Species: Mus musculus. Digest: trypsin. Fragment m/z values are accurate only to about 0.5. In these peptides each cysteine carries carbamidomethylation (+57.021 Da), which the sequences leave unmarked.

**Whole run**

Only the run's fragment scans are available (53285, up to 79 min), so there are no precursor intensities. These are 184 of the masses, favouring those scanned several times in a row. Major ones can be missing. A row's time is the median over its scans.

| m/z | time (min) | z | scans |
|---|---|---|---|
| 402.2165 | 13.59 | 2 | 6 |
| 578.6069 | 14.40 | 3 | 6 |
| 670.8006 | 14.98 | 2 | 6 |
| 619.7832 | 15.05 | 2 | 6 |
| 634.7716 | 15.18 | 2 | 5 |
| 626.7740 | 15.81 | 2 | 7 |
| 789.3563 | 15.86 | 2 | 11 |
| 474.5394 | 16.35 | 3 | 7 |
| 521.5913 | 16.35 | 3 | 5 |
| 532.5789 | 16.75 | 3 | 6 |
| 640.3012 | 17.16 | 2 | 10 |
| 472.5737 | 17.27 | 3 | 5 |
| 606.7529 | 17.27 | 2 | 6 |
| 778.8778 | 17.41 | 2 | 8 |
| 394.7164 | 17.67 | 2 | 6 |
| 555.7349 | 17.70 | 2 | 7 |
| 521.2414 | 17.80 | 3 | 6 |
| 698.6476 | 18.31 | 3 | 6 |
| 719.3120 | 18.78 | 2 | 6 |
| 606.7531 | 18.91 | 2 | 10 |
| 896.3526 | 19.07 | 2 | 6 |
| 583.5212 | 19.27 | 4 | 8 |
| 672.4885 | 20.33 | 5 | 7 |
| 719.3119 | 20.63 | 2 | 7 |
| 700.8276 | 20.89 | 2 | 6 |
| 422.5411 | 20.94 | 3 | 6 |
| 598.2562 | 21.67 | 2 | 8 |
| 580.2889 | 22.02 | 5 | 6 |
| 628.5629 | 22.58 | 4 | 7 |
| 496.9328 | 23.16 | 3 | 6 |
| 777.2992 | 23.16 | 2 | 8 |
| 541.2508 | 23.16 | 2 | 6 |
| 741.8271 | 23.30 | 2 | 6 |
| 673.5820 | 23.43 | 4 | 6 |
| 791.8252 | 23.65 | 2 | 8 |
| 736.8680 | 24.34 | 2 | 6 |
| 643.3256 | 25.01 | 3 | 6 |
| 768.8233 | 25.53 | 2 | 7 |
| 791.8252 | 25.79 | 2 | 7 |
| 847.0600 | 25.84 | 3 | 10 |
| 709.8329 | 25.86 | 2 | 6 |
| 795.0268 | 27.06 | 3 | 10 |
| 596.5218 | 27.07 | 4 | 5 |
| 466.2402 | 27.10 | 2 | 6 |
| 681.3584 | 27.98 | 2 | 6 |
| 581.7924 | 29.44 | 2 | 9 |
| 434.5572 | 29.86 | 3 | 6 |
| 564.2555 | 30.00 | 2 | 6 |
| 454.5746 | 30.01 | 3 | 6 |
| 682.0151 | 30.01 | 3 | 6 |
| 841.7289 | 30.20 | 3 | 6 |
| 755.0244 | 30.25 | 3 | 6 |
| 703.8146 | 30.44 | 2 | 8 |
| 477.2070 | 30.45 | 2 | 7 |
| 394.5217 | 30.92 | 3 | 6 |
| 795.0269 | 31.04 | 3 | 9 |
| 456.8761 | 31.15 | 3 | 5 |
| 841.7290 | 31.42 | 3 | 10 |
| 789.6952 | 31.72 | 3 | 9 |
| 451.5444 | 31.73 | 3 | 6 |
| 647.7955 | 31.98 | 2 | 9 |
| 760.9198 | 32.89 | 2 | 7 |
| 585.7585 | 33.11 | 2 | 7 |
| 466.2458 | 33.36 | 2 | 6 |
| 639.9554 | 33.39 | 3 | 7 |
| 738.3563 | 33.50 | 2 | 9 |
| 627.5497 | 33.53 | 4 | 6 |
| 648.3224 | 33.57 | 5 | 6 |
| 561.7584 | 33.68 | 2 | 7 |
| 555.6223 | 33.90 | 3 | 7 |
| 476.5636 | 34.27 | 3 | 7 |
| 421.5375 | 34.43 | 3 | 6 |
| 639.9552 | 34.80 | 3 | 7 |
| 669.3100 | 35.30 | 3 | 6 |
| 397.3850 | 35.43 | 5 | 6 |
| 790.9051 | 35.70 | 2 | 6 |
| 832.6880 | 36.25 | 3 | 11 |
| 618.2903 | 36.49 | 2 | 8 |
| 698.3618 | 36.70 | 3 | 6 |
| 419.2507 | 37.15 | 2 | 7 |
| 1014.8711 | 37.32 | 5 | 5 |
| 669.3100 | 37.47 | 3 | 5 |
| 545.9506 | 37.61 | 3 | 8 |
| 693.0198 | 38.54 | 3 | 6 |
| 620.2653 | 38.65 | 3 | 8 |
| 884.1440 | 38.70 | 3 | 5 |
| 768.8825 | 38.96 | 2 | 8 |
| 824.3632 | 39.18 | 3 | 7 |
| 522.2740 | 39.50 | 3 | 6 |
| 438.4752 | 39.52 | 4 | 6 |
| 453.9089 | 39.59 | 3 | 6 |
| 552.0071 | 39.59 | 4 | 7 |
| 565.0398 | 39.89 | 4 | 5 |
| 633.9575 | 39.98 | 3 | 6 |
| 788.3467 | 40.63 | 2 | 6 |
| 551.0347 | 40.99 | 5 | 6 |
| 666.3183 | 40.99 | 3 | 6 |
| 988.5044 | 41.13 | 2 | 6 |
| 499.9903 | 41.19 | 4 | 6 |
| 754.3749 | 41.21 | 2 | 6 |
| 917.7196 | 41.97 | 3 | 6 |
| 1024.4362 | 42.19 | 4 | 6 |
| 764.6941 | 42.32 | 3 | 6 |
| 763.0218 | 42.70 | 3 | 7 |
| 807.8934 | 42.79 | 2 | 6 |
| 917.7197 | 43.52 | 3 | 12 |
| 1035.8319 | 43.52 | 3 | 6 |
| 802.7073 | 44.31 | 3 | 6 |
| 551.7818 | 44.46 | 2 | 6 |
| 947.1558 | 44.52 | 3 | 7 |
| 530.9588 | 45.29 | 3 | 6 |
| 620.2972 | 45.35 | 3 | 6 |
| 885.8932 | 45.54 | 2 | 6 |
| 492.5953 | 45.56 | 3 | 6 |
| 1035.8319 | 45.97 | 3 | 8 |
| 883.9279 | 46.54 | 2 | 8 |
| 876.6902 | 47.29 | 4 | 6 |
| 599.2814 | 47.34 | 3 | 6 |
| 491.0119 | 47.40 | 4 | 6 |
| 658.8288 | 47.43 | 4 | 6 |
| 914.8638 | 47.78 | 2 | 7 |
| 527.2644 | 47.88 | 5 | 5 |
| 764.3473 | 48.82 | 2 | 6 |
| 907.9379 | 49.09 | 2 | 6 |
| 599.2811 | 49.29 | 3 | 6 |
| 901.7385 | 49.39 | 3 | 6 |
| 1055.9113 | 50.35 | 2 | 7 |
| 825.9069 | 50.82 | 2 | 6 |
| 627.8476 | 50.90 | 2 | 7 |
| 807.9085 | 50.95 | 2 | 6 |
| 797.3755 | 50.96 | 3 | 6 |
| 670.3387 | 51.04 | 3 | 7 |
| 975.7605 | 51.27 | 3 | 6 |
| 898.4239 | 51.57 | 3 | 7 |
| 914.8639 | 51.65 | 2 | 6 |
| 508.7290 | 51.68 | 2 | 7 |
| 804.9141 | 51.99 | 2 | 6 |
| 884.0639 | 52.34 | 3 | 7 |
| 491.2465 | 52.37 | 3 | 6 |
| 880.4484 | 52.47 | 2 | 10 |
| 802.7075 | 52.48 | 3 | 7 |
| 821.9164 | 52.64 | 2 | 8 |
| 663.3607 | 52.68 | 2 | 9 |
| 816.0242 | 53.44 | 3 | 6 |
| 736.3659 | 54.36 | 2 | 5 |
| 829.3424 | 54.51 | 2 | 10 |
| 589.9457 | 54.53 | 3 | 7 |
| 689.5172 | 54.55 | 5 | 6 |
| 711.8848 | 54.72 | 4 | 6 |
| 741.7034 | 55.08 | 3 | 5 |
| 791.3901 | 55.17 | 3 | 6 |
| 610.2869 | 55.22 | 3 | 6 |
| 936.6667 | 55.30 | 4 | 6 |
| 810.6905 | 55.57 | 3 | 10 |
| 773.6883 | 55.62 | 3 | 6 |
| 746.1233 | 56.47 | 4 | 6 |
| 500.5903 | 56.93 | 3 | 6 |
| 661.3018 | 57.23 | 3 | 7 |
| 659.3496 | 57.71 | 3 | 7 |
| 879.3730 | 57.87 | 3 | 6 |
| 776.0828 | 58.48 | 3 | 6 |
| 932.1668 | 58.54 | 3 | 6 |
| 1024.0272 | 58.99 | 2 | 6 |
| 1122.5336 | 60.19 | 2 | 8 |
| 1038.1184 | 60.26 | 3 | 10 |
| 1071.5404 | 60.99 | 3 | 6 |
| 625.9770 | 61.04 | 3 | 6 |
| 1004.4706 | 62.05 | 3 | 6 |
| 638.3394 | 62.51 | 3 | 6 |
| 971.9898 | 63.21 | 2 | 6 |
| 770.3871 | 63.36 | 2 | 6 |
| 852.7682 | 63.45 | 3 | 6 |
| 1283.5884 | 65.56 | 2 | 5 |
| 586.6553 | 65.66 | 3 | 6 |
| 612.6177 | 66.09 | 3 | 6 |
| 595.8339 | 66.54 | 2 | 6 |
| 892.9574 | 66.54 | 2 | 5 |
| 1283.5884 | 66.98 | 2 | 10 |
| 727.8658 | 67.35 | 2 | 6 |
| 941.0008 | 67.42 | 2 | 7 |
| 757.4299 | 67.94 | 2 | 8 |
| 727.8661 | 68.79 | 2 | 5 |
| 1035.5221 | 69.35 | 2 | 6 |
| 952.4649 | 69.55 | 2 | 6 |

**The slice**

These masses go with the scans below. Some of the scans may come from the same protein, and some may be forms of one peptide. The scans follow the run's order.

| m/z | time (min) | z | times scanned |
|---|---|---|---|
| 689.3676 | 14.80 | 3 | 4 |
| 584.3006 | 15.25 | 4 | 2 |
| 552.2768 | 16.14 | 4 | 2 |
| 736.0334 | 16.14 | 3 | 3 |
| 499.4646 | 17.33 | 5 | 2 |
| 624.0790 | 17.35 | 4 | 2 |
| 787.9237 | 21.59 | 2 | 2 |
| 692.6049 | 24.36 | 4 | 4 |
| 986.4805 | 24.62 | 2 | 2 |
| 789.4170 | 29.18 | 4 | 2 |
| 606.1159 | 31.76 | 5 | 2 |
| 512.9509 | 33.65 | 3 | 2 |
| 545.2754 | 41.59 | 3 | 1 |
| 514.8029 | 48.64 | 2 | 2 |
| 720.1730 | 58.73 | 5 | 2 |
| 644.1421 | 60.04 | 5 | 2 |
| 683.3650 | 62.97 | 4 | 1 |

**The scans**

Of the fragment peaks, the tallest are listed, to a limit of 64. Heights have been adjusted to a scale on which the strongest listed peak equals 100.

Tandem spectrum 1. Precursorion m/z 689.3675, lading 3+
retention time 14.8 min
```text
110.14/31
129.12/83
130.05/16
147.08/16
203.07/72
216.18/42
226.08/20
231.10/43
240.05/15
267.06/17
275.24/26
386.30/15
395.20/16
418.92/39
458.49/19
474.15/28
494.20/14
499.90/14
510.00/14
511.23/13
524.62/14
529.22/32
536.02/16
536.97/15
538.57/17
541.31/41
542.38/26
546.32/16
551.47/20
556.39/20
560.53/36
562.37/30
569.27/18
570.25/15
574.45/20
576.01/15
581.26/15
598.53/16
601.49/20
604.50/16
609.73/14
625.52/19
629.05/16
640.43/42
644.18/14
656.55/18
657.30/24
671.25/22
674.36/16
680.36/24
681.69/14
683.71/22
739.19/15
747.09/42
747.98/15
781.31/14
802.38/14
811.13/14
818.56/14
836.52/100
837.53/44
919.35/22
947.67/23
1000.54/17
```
Candidate: TESKKPQSSEQPVVHEKK
Confidence in the match: 99%
From: Calpastatin (Cast, P51125)
Annotated peaks:
147.08 y1
275.24 y2
541.31 y4
640.43 y5
836.52 y7
418.92 y7^2
747.09 y13^2
811.13 y14^2
231.10 b2
574.45 b5
129.12 y1-H2O
386.30 y3-H2O
203.07 a2
546.32 a5
683.71 parent-H2O^3
110.14 Imm-H
837.53 y7 M+1

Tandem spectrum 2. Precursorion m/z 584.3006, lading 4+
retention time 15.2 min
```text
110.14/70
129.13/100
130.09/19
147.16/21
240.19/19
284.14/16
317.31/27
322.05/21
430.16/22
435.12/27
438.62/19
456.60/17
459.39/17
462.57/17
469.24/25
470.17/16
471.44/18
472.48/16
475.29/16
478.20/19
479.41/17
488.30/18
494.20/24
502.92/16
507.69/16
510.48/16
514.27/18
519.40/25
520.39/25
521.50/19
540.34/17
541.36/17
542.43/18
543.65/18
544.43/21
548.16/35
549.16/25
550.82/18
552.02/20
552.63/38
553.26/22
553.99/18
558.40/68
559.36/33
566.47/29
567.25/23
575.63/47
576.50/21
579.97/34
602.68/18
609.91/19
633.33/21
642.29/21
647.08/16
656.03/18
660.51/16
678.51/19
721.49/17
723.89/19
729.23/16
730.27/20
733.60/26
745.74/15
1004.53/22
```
Candidate: HTQEHVNEKNIGSSSKPGEKK
Confidence in the match: 90%
From: Calpastatin (Cast, P51125)
Annotated peaks:
147.16 y1
558.40 y5
1004.53 y10
502.92 y10^2
633.33 b5
317.31 b5^2
488.30 b8^2
552.63 b9^2
129.13 y1-H2O
540.34 y5-H2O
478.20 b4-H2O
579.97 parent-H2O^4
110.14 Imm-H

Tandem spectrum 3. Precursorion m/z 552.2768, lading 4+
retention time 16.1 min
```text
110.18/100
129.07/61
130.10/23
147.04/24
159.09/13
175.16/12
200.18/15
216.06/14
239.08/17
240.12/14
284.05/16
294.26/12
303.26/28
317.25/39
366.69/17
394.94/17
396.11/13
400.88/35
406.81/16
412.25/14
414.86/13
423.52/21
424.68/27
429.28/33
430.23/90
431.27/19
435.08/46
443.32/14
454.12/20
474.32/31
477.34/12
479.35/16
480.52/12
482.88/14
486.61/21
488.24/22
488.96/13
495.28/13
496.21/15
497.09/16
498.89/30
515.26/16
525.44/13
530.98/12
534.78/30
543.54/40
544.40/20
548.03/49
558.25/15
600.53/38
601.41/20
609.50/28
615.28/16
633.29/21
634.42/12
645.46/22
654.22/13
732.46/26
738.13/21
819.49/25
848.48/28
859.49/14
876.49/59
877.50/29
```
Relative to scan 2, the neutral mass is about 128.10 Da lighter. Shared peaks include that scan's b5, b5^2, b8^2 and y1. Moved by the same mass: that scan's y5 to 430.23 (y4 here), y10 to 876.49 (y9 here).
Candidate: HTQEHVNEKNIGSSSKPGEK
Confidence in the match: 99%
From: Calpastatin (Cast, P51125)
Annotated peaks:
147.04 y1
430.23 y4
558.25 y5
645.46 y6
732.46 y7
819.49 y8
876.49 y9
495.28 y10^2
239.08 b2
496.21 b4
633.29 b5
317.25 b5^2
488.24 b8^2
609.50 b10^2
129.07 y1-H2O
412.25 y4-H2O
859.49 y9-NH3
615.28 b5-H2O
600.53 b10-H2O^2
366.69 b6^2 or y7^2
738.13 y14^2 or b13^2
548.03 parent-H2O^4
110.18 Imm-H
431.27 y4 M+1
877.50 y9 M+1

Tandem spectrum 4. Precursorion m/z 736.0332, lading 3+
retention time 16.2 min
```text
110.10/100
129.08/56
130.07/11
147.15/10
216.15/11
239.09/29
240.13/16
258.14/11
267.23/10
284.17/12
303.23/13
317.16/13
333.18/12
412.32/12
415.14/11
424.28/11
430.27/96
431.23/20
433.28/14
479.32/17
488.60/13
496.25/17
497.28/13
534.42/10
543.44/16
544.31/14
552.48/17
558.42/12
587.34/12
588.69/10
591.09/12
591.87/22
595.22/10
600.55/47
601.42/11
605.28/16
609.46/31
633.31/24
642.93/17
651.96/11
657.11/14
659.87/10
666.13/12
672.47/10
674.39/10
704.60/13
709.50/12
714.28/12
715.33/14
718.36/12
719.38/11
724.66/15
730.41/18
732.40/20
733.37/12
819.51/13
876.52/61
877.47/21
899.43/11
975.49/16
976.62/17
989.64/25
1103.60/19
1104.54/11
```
The same neutral mass as scan 3, in a different charge state and at about the same time. Shared peaks include that scan's b5, b5^2, b10^2, y1, y4, y5, y8 and y9.
Candidate: HTQEHVNEKNIGSSSKPGEK
Confidence in the match: 99%
From: Calpastatin (Cast, P51125)
Annotated peaks:
147.15 y1
333.18 y3
430.27 y4
558.42 y5
819.51 y8
876.52 y9
989.64 y10
239.09 b2
496.25 b4
633.31 b5
317.16 b5^2
975.49 b8
609.46 b10^2
666.13 b11^2
129.08 y1-H2O
258.14 y2-H2O
600.55 b10-H2O^2
605.28 a5
552.48 y11^2 or b9^2
715.33 b6-NH3 or y7-NH3
732.40 y7 or b6
1103.60 b9 or y11
730.41 parent-H2O^3
110.10 Imm-H
431.23 y4 M+1
877.47 y9 M+1

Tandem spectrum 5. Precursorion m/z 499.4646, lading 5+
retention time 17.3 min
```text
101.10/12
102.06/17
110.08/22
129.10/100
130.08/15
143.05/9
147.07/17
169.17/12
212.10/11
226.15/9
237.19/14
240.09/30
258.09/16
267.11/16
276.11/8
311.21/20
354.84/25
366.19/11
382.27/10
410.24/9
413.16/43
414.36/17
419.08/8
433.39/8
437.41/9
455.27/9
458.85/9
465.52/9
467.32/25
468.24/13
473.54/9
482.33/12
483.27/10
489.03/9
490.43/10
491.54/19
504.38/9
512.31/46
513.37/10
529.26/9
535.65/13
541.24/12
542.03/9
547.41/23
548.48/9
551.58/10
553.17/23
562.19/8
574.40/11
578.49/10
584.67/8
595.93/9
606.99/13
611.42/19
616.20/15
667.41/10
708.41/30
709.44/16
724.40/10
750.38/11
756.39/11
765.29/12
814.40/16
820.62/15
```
Candidate: EQAVKTESKKPQSSEQPVVHEK
Confidence in the match: 99%
From: Calpastatin (Cast, P51125)
Annotated peaks:
147.07 y1
276.11 y2
413.16 y3
512.31 y4
611.42 y5
708.41 y6
258.09 b2
437.41 b8^2
129.10 y1-H2O
240.09 b2-H2O
410.24 b4-H2O
102.06 a1
110.08 Imm-H
513.37 y4 M+1
709.44 y6 M+1

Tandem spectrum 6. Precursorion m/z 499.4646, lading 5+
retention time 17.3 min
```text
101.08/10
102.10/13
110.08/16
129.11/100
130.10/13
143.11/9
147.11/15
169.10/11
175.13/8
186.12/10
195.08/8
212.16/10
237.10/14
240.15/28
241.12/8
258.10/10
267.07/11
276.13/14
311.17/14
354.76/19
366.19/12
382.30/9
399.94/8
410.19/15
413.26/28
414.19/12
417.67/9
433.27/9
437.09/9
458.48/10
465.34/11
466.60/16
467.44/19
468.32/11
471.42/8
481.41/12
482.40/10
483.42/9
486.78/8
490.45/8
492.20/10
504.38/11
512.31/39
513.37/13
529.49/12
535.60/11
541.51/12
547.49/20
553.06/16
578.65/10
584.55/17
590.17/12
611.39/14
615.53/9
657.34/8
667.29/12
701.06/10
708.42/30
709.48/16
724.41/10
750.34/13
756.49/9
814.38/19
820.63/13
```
Same precursor as scan 5 and at about the same time. Shared peaks include that scan's b2, y1, y2, y3, y4, y5 and y6.
Candidate: EQAVKTESKKPQSSEQPVVHEK
Confidence in the match: 99%
From: Calpastatin (Cast, P51125)
Annotated peaks:
147.11 y1
276.13 y2
413.26 y3
512.31 y4
611.39 y5
708.42 y6
258.10 b2
657.34 b6
129.11 y1-H2O
240.15 b2-H2O
311.17 b3-H2O
410.19 b4-H2O
102.10 a1
110.08 Imm-H
513.37 y4 M+1
709.48 y6 M+1

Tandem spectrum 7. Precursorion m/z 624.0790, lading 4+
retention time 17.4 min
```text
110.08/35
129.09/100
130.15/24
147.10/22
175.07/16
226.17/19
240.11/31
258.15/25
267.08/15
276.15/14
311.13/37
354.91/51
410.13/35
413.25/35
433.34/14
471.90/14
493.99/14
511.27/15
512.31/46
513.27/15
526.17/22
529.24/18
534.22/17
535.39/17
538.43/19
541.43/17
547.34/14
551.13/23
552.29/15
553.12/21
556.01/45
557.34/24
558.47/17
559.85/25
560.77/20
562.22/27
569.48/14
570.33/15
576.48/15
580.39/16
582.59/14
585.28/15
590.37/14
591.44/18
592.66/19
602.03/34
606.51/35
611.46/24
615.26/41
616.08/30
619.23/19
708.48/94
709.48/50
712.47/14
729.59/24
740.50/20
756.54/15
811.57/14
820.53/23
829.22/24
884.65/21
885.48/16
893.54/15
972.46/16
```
The same neutral mass as scan 5, at another charge and at about the same time. Recurring here: scan 5's b2, y1, y2, y3, y4, y5 and y6.
Candidate: EQAVKTESKKPQSSEQPVVHEK
Confidence in the match: 99%
From: Calpastatin (Cast, P51125)
Annotated peaks:
147.10 y1
276.15 y2
413.25 y3
512.31 y4
611.46 y5
708.48 y6
354.91 y6^2
258.15 b2
893.54 b16^2
129.09 y1-H2O
240.11 b2-H2O
311.13 b3-H2O
712.47 b13-H2O^2
820.53 b15-H2O^2
884.65 b16-H2O^2
570.33 y10^2 or y15^3
110.08 Imm-H
513.27 y4 M+1
709.48 y6 M+1

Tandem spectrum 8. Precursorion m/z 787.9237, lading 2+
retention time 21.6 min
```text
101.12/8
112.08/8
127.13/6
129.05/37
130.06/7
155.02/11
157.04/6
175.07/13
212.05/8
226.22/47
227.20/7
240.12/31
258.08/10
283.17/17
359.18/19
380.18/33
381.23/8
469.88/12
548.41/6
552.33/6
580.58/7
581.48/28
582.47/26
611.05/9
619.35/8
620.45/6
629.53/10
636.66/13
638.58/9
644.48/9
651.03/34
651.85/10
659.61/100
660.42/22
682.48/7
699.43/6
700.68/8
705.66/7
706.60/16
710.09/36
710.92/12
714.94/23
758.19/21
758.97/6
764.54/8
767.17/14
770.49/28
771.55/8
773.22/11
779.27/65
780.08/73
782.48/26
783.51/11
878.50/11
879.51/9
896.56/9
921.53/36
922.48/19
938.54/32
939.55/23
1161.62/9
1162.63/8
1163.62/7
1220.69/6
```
Candidate: (ac)-SQPGPKPAASPRPSR
Confidence in the match: 99%
From: Calpastatin (Cast, P51125)
Annotated peaks:
175.07 y1
359.18 y3
699.43 y6
770.49 y7
938.54 y9
469.88 y9^2
1220.69 y12
611.05 y12^2
659.61 y13^2
258.08 b2
157.04 y1-H2O
682.48 y6-NH3
921.53 y9-NH3
240.12 b2-H2O
619.35 b6-H2O
779.27 parent-H2O^2
771.55 y7 M+1
922.48 y9-NH3 M+1
939.55 y9 M+1

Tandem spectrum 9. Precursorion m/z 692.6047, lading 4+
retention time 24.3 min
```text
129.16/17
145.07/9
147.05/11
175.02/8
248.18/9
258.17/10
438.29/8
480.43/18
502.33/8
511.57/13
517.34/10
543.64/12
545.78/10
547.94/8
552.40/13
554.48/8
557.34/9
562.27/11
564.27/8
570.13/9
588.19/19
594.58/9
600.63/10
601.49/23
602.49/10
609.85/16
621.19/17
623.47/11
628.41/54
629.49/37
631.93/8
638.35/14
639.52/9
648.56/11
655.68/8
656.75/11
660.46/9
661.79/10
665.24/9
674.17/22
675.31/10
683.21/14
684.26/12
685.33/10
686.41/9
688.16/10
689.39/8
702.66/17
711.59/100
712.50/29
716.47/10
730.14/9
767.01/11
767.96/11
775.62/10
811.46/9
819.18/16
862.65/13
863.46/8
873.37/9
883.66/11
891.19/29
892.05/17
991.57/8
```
Candidate: GSDEKKAASLGSSQPSRPHVGEAATATK
Confidence in the match: 90%
From: Calpastatin (Cast, P51125)
Annotated peaks:
147.05 y1
248.18 y2
562.27 y6
711.59 y14^2
775.62 y15^2
819.18 y16^2
862.65 y17^2
891.19 y18^2
631.93 y19^3
145.07 b2
716.47 b7
609.85 b13^2
129.16 y1-H2O
628.41 b6-NH3
517.34 b5 or y15^3

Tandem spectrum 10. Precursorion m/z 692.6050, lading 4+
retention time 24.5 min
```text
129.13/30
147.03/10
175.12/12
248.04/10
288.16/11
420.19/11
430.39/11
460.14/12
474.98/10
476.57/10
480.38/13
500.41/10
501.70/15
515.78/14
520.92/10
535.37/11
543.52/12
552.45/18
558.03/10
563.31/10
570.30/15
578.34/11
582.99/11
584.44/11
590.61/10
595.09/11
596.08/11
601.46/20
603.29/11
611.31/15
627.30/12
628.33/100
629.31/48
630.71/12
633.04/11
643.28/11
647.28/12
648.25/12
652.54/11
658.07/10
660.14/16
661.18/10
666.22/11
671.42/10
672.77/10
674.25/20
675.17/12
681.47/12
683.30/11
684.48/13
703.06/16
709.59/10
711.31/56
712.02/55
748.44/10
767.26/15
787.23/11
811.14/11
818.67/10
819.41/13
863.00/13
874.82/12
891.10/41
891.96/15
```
Same precursor as scan 9 and at about the same time. Shared peaks include that scan's y1, y2, y14^2 and y18^2.
Candidate: GSDEKKAASLGSSQPSRPHVGEAATATK
Confidence in the match: 90%
From: Calpastatin (Cast, P51125)
Annotated peaks:
147.03 y1
248.04 y2
420.19 y4
748.44 y8
711.31 y14^2
891.10 y18^2
129.13 y1-H2O
627.30 b6-H2O
628.33 b6-NH3
629.31 b6-NH3 M+1

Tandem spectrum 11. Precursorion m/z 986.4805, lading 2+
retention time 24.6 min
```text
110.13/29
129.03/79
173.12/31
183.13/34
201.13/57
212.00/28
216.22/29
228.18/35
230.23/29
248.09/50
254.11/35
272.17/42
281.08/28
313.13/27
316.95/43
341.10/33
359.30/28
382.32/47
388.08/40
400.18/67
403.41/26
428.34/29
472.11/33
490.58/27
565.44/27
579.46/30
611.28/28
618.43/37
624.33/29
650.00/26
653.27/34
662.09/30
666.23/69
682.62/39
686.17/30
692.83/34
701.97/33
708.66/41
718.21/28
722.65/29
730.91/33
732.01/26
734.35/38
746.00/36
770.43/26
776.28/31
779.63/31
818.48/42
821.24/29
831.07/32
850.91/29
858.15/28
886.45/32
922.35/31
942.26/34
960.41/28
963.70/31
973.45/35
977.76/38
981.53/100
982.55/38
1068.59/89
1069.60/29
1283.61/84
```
Candidate: VTASSAATSKSPSMSTTETK
Confidence in the match: 99%
From: Calpastatin (Cast, P51125)
Annotated peaks:
248.09 y2
579.46 y5
666.23 y6
981.53 y9
1068.59 y10
1283.61 y12
692.83 y13^2
850.91 y17^2
201.13 b2
272.17 b3
359.30 b4
776.28 b9
129.03 y1-H2O
230.23 y2-H2O
183.13 b2-H2O
254.11 b3-H2O
341.10 b4-H2O
428.34 b5-H2O
173.12 a2
886.45 y18^2 or b10-H2O
977.76 parent-H2O^2
982.55 y9 M+1
1069.60 y10 M+1

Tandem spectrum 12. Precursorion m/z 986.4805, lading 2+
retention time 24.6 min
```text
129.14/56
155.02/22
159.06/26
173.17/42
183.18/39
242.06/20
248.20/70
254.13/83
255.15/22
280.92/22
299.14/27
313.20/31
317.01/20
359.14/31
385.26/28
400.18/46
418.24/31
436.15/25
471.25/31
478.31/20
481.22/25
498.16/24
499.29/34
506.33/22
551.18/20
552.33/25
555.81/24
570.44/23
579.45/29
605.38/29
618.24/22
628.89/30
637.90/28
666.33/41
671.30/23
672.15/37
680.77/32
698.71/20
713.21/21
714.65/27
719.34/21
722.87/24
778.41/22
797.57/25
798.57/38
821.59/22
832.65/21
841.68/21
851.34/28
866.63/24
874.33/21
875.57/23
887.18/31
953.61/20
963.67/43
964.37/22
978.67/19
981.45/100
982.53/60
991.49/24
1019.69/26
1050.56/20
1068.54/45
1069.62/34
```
Same precursor as scan 11 and at about the same time. The peaks in common include that scan's b4, y2, y6, y9 and y10.
Candidate: VTASSAATSKSPSMSTTETK
Confidence in the match: 99%
From: Calpastatin (Cast, P51125)
Annotated peaks:
248.20 y2
478.31 y4
666.33 y6
981.45 y9
1068.54 y10
359.14 b4
991.49 b11
129.14 y1-H2O
183.18 b2-H2O
254.13 b3-H2O
499.29 b6-H2O
671.30 b8-H2O
173.17 a2
418.24 a5
798.57 b17^2 or y16-H2O^2
982.53 y9 M+1
1069.62 y10 M+1

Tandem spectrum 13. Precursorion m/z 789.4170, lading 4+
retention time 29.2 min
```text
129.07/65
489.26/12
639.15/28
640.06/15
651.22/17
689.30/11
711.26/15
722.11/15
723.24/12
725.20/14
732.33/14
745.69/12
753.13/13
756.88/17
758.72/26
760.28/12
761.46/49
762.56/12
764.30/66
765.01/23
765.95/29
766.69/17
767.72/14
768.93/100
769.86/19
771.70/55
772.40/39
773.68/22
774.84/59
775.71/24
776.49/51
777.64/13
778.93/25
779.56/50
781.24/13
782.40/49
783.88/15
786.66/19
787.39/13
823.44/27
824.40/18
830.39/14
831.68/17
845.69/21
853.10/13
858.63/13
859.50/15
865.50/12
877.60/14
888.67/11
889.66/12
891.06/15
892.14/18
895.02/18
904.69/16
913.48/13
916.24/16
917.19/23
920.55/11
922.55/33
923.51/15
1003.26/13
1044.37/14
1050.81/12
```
Candidate: KAASLGSSQPSRPHVGEAATATKVTASSAATSK
Confidence in the match: 90%
From: Calpastatin (Cast, P51125)
Annotated peaks:
651.22 y7
823.44 y9
922.55 y10
830.39 b9
781.24 b16^2
845.69 b17^2
129.07 y1-H2O
824.40 y9 M+1
923.51 y10 M+1

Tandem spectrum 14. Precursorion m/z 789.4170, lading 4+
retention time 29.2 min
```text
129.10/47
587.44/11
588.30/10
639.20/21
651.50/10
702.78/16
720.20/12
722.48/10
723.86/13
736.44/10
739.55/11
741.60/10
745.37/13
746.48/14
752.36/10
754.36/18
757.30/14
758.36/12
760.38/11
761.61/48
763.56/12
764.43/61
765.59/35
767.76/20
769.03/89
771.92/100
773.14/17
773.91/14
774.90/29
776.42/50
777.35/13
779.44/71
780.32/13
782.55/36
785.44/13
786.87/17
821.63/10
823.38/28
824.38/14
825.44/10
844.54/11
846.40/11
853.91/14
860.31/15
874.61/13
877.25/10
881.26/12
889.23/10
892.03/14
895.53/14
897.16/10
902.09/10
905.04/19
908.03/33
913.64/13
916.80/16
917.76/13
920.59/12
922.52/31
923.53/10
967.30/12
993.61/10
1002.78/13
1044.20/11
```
Candidate: none found

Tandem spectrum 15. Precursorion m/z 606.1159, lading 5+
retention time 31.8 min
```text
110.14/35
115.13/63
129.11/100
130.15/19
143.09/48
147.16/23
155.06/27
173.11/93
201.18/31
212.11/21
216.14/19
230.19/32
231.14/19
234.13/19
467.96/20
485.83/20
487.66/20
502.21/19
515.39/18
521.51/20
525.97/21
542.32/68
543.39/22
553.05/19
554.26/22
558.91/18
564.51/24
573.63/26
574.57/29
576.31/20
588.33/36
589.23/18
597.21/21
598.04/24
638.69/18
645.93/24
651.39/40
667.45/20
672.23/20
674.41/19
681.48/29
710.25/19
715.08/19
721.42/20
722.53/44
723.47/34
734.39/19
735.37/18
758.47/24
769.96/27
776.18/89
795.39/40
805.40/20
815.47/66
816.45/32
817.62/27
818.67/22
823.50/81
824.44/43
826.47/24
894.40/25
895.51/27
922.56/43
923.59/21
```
Against scan 13, this peptide measures about 128.10 Da lighter. The peaks in common include that scan's y7, y9 and y10.
Candidate: AASLGSSQPSRPHVGEAATATKVTASSAATSK
Confidence in the match: 99%
From: Calpastatin (Cast, P51125)
Annotated peaks:
147.16 y1
234.13 y2
564.51 y6
651.39 y7
722.53 y8
823.50 y9
922.56 y10
525.97 y11^2
826.47 y18^2
776.18 y24^3
143.09 b2
230.19 b3
129.11 y1-H2O
115.13 a2
674.41 a8
110.14 Imm-H
824.44 y9 M+1
923.59 y10 M+1

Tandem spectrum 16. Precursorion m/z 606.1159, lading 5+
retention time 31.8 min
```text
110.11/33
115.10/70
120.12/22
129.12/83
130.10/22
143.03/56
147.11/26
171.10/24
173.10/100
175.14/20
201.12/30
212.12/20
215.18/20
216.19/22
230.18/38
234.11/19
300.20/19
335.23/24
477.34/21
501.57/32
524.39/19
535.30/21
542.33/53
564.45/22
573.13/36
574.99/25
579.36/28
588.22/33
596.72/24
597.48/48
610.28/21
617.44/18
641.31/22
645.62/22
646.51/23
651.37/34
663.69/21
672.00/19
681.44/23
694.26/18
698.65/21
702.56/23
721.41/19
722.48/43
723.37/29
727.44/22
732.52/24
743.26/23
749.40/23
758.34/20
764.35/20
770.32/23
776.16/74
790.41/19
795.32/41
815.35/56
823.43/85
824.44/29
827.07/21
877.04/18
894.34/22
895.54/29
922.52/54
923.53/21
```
The same precursor as scan 15 and at about the same time. Shared peaks include that scan's y1, y2, y6, y7, y8, y9, y10 and y24^3.
Candidate: AASLGSSQPSRPHVGEAATATKVTASSAATSK
Confidence in the match: 90%
From: Calpastatin (Cast, P51125)
Annotated peaks:
147.11 y1
234.11 y2
335.23 y3
477.34 y5
564.45 y6
651.37 y7
722.48 y8
823.43 y9
922.52 y10
776.16 y24^3
143.03 b2
230.18 b3
129.12 y1-H2O
216.19 y2-H2O
212.12 b3-H2O
115.10 a2
110.11 Imm-H
824.44 y9 M+1
923.53 y10 M+1

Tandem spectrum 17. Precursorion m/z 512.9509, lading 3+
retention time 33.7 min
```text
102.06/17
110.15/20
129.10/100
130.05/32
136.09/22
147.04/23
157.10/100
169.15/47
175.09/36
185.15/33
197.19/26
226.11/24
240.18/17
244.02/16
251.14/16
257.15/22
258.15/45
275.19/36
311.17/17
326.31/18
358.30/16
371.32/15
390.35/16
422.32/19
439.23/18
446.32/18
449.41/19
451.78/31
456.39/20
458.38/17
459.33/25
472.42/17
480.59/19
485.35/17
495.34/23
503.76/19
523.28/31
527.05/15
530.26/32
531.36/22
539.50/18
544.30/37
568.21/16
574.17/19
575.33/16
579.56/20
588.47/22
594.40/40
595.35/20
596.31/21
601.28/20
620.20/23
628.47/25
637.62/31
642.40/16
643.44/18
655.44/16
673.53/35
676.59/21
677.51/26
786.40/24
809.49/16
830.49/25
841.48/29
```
Candidate: AIPVNKQLEGPDQK
Confidence in the match: 99%
From: Calpastatin (Cast, P51125)
Annotated peaks:
147.04 y1
275.19 y2
390.35 y3
544.30 y5
786.40 y7
628.47 y11^2
451.78 y12^3
185.15 b2
495.34 b5
129.10 y1-H2O
257.15 y2-H2O
258.15 y2-NH3
157.10 a2

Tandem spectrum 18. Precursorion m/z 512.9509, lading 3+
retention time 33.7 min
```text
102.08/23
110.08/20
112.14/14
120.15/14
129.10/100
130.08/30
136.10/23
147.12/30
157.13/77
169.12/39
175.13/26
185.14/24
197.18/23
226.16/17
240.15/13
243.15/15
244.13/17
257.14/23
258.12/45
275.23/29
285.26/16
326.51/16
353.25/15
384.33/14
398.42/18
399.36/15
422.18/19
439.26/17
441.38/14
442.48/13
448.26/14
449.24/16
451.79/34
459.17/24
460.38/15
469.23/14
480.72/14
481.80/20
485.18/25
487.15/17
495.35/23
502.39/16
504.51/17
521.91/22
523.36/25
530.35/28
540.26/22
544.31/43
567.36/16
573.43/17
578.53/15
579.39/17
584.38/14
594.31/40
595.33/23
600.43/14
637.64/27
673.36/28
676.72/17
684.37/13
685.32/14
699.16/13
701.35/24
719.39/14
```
Same precursor as scan 17 and at about the same time. Recurring here: scan 17's b2, b5, y1, y2, y5 and y12^3.
Candidate: AIPVNKQLEGPDQK
Confidence in the match: 99%
From: Calpastatin (Cast, P51125)
Annotated peaks:
147.12 y1
275.23 y2
544.31 y5
673.36 y6
521.91 y9^2
451.79 y12^3
185.14 b2
495.35 b5
129.10 y1-H2O
469.23 y4-H2O
157.13 a2

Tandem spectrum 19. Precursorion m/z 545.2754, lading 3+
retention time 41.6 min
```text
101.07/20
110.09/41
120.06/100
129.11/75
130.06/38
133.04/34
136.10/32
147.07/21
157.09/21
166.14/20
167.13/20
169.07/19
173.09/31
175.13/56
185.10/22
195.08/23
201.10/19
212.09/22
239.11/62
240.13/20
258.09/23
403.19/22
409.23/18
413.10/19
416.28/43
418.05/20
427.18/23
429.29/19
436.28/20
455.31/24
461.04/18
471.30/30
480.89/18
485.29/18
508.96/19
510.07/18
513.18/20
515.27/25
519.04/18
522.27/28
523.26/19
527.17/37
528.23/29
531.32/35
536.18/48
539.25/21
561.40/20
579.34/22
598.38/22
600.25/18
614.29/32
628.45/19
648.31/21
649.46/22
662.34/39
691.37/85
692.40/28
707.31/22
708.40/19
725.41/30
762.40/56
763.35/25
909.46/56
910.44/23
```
Candidate: THTSLGQFACDIKR
Confidence in the match: 99%
From: Pseudouridylate synthase PUS7L (Pus7l, Q8CE46)
Annotated peaks:
175.13 y1
416.28 y3
531.32 y4
691.37 y5
762.40 y6
909.46 y7
455.31 y7^2
648.31 y11^2
239.11 b2
427.18 b4
725.41 b7
157.09 y1-H2O
409.23 b4-H2O
522.27 b5-H2O
579.34 b6-H2O
707.31 b7-H2O
110.09 Imm-H
120.06 Imm-F
692.40 y5 M+1
763.35 y6 M+1
910.44 y7 M+1

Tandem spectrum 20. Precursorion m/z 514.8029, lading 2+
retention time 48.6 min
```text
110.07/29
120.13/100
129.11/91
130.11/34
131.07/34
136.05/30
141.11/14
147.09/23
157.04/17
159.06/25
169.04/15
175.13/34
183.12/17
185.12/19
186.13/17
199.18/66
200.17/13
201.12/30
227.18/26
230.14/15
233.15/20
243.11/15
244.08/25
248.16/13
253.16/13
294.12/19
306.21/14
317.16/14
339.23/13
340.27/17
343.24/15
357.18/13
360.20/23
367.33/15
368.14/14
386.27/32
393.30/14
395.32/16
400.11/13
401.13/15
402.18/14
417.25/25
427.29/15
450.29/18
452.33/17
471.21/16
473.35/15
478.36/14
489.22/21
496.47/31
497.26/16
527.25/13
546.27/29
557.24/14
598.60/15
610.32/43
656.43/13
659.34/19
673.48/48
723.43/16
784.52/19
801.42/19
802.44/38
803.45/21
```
Candidate: ILEAIENVK
Confidence in the match: 99%
From: Pseudouridylate synthase PUS7L (Pus7l, Q8CE46)
Annotated peaks:
147.09 y1
360.20 y3
489.22 y4
673.48 y6
802.44 y7
227.18 b2
427.29 b4
129.11 y1-H2O
343.24 y3-NH3
471.21 y4-H2O
199.18 a2
803.45 y7 M+1

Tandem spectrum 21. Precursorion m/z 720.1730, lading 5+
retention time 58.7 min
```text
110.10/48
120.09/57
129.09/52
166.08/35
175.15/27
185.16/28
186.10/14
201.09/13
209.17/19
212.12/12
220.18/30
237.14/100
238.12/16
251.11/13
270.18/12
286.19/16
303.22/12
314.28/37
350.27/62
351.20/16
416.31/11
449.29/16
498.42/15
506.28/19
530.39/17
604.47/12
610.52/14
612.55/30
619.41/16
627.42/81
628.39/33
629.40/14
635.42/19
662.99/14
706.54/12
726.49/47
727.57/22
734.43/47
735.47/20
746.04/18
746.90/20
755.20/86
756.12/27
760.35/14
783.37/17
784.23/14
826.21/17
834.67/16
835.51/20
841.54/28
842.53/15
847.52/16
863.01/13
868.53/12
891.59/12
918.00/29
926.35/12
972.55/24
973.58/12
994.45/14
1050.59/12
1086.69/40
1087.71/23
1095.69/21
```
Candidate: unknown

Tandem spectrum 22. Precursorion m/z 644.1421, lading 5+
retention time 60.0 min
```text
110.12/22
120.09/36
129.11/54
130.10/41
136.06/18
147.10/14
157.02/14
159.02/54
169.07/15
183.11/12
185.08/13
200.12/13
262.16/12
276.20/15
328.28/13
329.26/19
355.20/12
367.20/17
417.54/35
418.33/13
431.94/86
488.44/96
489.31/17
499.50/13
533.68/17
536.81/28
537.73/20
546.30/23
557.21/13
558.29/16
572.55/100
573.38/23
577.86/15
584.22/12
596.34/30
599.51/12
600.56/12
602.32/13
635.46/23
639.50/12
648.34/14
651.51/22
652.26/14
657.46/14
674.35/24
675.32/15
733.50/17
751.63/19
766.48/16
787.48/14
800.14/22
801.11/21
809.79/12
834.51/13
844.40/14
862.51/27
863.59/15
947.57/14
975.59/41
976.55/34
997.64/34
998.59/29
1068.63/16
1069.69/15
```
Candidate: RTPLQHELPAWSDSPSAFKAPLLQEAQAK
Confidence in the match: 99%
From: 5'-nucleotidase domain-containing protein 3 (Nt5dc3, Q3UHB1)
Annotated peaks:
147.10 y1
546.30 y5
674.35 y6
787.48 y7
997.64 y9
499.50 y9^2
1068.63 y10
751.63 y14^2
800.14 y15^2
355.20 b3
596.34 b5
733.50 b6
862.51 b7
431.94 b7^2
975.59 b8
488.44 b8^2
536.81 b9^2
572.55 b10^2
766.48 b13^2
328.28 y3-H2O
329.26 y3-NH3
947.57 a8
129.11 y1-H2O or a1
834.51 a7 or y16-H2O^2
110.12 Imm-H
120.09 Imm-F
159.02 Imm-W
863.59 b7 M+1

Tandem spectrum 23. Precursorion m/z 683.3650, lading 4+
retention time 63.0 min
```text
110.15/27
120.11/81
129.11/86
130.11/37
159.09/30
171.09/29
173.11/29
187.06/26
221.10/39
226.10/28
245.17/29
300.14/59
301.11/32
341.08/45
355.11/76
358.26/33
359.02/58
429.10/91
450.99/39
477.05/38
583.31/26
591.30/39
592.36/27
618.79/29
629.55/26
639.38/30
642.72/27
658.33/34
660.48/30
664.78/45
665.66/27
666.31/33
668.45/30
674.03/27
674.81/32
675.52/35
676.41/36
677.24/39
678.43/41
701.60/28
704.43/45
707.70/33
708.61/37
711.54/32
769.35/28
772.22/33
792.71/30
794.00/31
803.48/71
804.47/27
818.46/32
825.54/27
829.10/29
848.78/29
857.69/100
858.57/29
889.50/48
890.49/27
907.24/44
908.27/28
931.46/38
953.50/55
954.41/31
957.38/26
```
Candidate: QAFPFLITVGNQGEVVVKPNRECK
Confidence in the match: 90%
From: Pseudouridylate synthase PUS7L (Pus7l, Q8CE46)
Annotated peaks:
803.48 y6
931.46 y7
772.22 y13^2
829.10 y14^2
857.69 y15^2
907.24 y16^2
957.38 y17^2
591.30 b5
704.43 b6
129.11 y1-H2O
792.71 b15-H2O^2
120.11 Imm-F
804.47 y6 M+1

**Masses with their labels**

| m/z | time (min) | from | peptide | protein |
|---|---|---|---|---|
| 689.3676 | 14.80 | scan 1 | TESKKPQSSEQPVVHEKK | Cast |
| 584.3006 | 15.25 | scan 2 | HTQEHVNEKNIGSSSKPGEKK | Cast |
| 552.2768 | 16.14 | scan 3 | HTQEHVNEKNIGSSSKPGEK | Cast |
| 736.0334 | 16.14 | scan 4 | HTQEHVNEKNIGSSSKPGEK | Cast |
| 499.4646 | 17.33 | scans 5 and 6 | EQAVKTESKKPQSSEQPVVHEK | Cast |
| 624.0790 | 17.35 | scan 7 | EQAVKTESKKPQSSEQPVVHEK | Cast |
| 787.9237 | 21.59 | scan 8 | (ac)-SQPGPKPAASPRPSR | Cast |
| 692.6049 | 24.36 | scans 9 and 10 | GSDEKKAASLGSSQPSRPHVGEAATATK | Cast |
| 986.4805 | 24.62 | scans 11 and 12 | VTASSAATSKSPSMSTTETK | Cast |
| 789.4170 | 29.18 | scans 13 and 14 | KAASLGSSQPSRPHVGEAATATKVTASSAATSK | Cast |
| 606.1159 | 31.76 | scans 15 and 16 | AASLGSSQPSRPHVGEAATATKVTASSAATSK | Cast |
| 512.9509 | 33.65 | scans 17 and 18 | AIPVNKQLEGPDQK | Cast |
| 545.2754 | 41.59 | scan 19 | THTSLGQFACDIKR | Pus7l |
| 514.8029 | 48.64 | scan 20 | ILEAIENVK | Pus7l |
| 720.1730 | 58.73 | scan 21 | unknown | - |
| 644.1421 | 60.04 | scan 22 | RTPLQHELPAWSDSPSAFKAPLLQEAQAK | Nt5dc3 |
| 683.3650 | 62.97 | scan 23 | QAFPFLITVGNQGEVVVKPNRECK | Pus7l |

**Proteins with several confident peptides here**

- Scans 1, 2, 3, 4, 5, 6, 7, 8, 9, 10, 11, 12, 13, 15, 16, 17 and 18: 10 peptides of Calpastatin (Cast, P51125). These scans cover residues 2-16, 22-104 and 108-130 of its 788 residues.
- Scans 19, 20 and 23: 3 peptides of Pseudouridylate synthase PUS7L (Pus7l, Q8CE46). These scans cover residues 134-147, 182-205 and 413-421 of its 702 residues.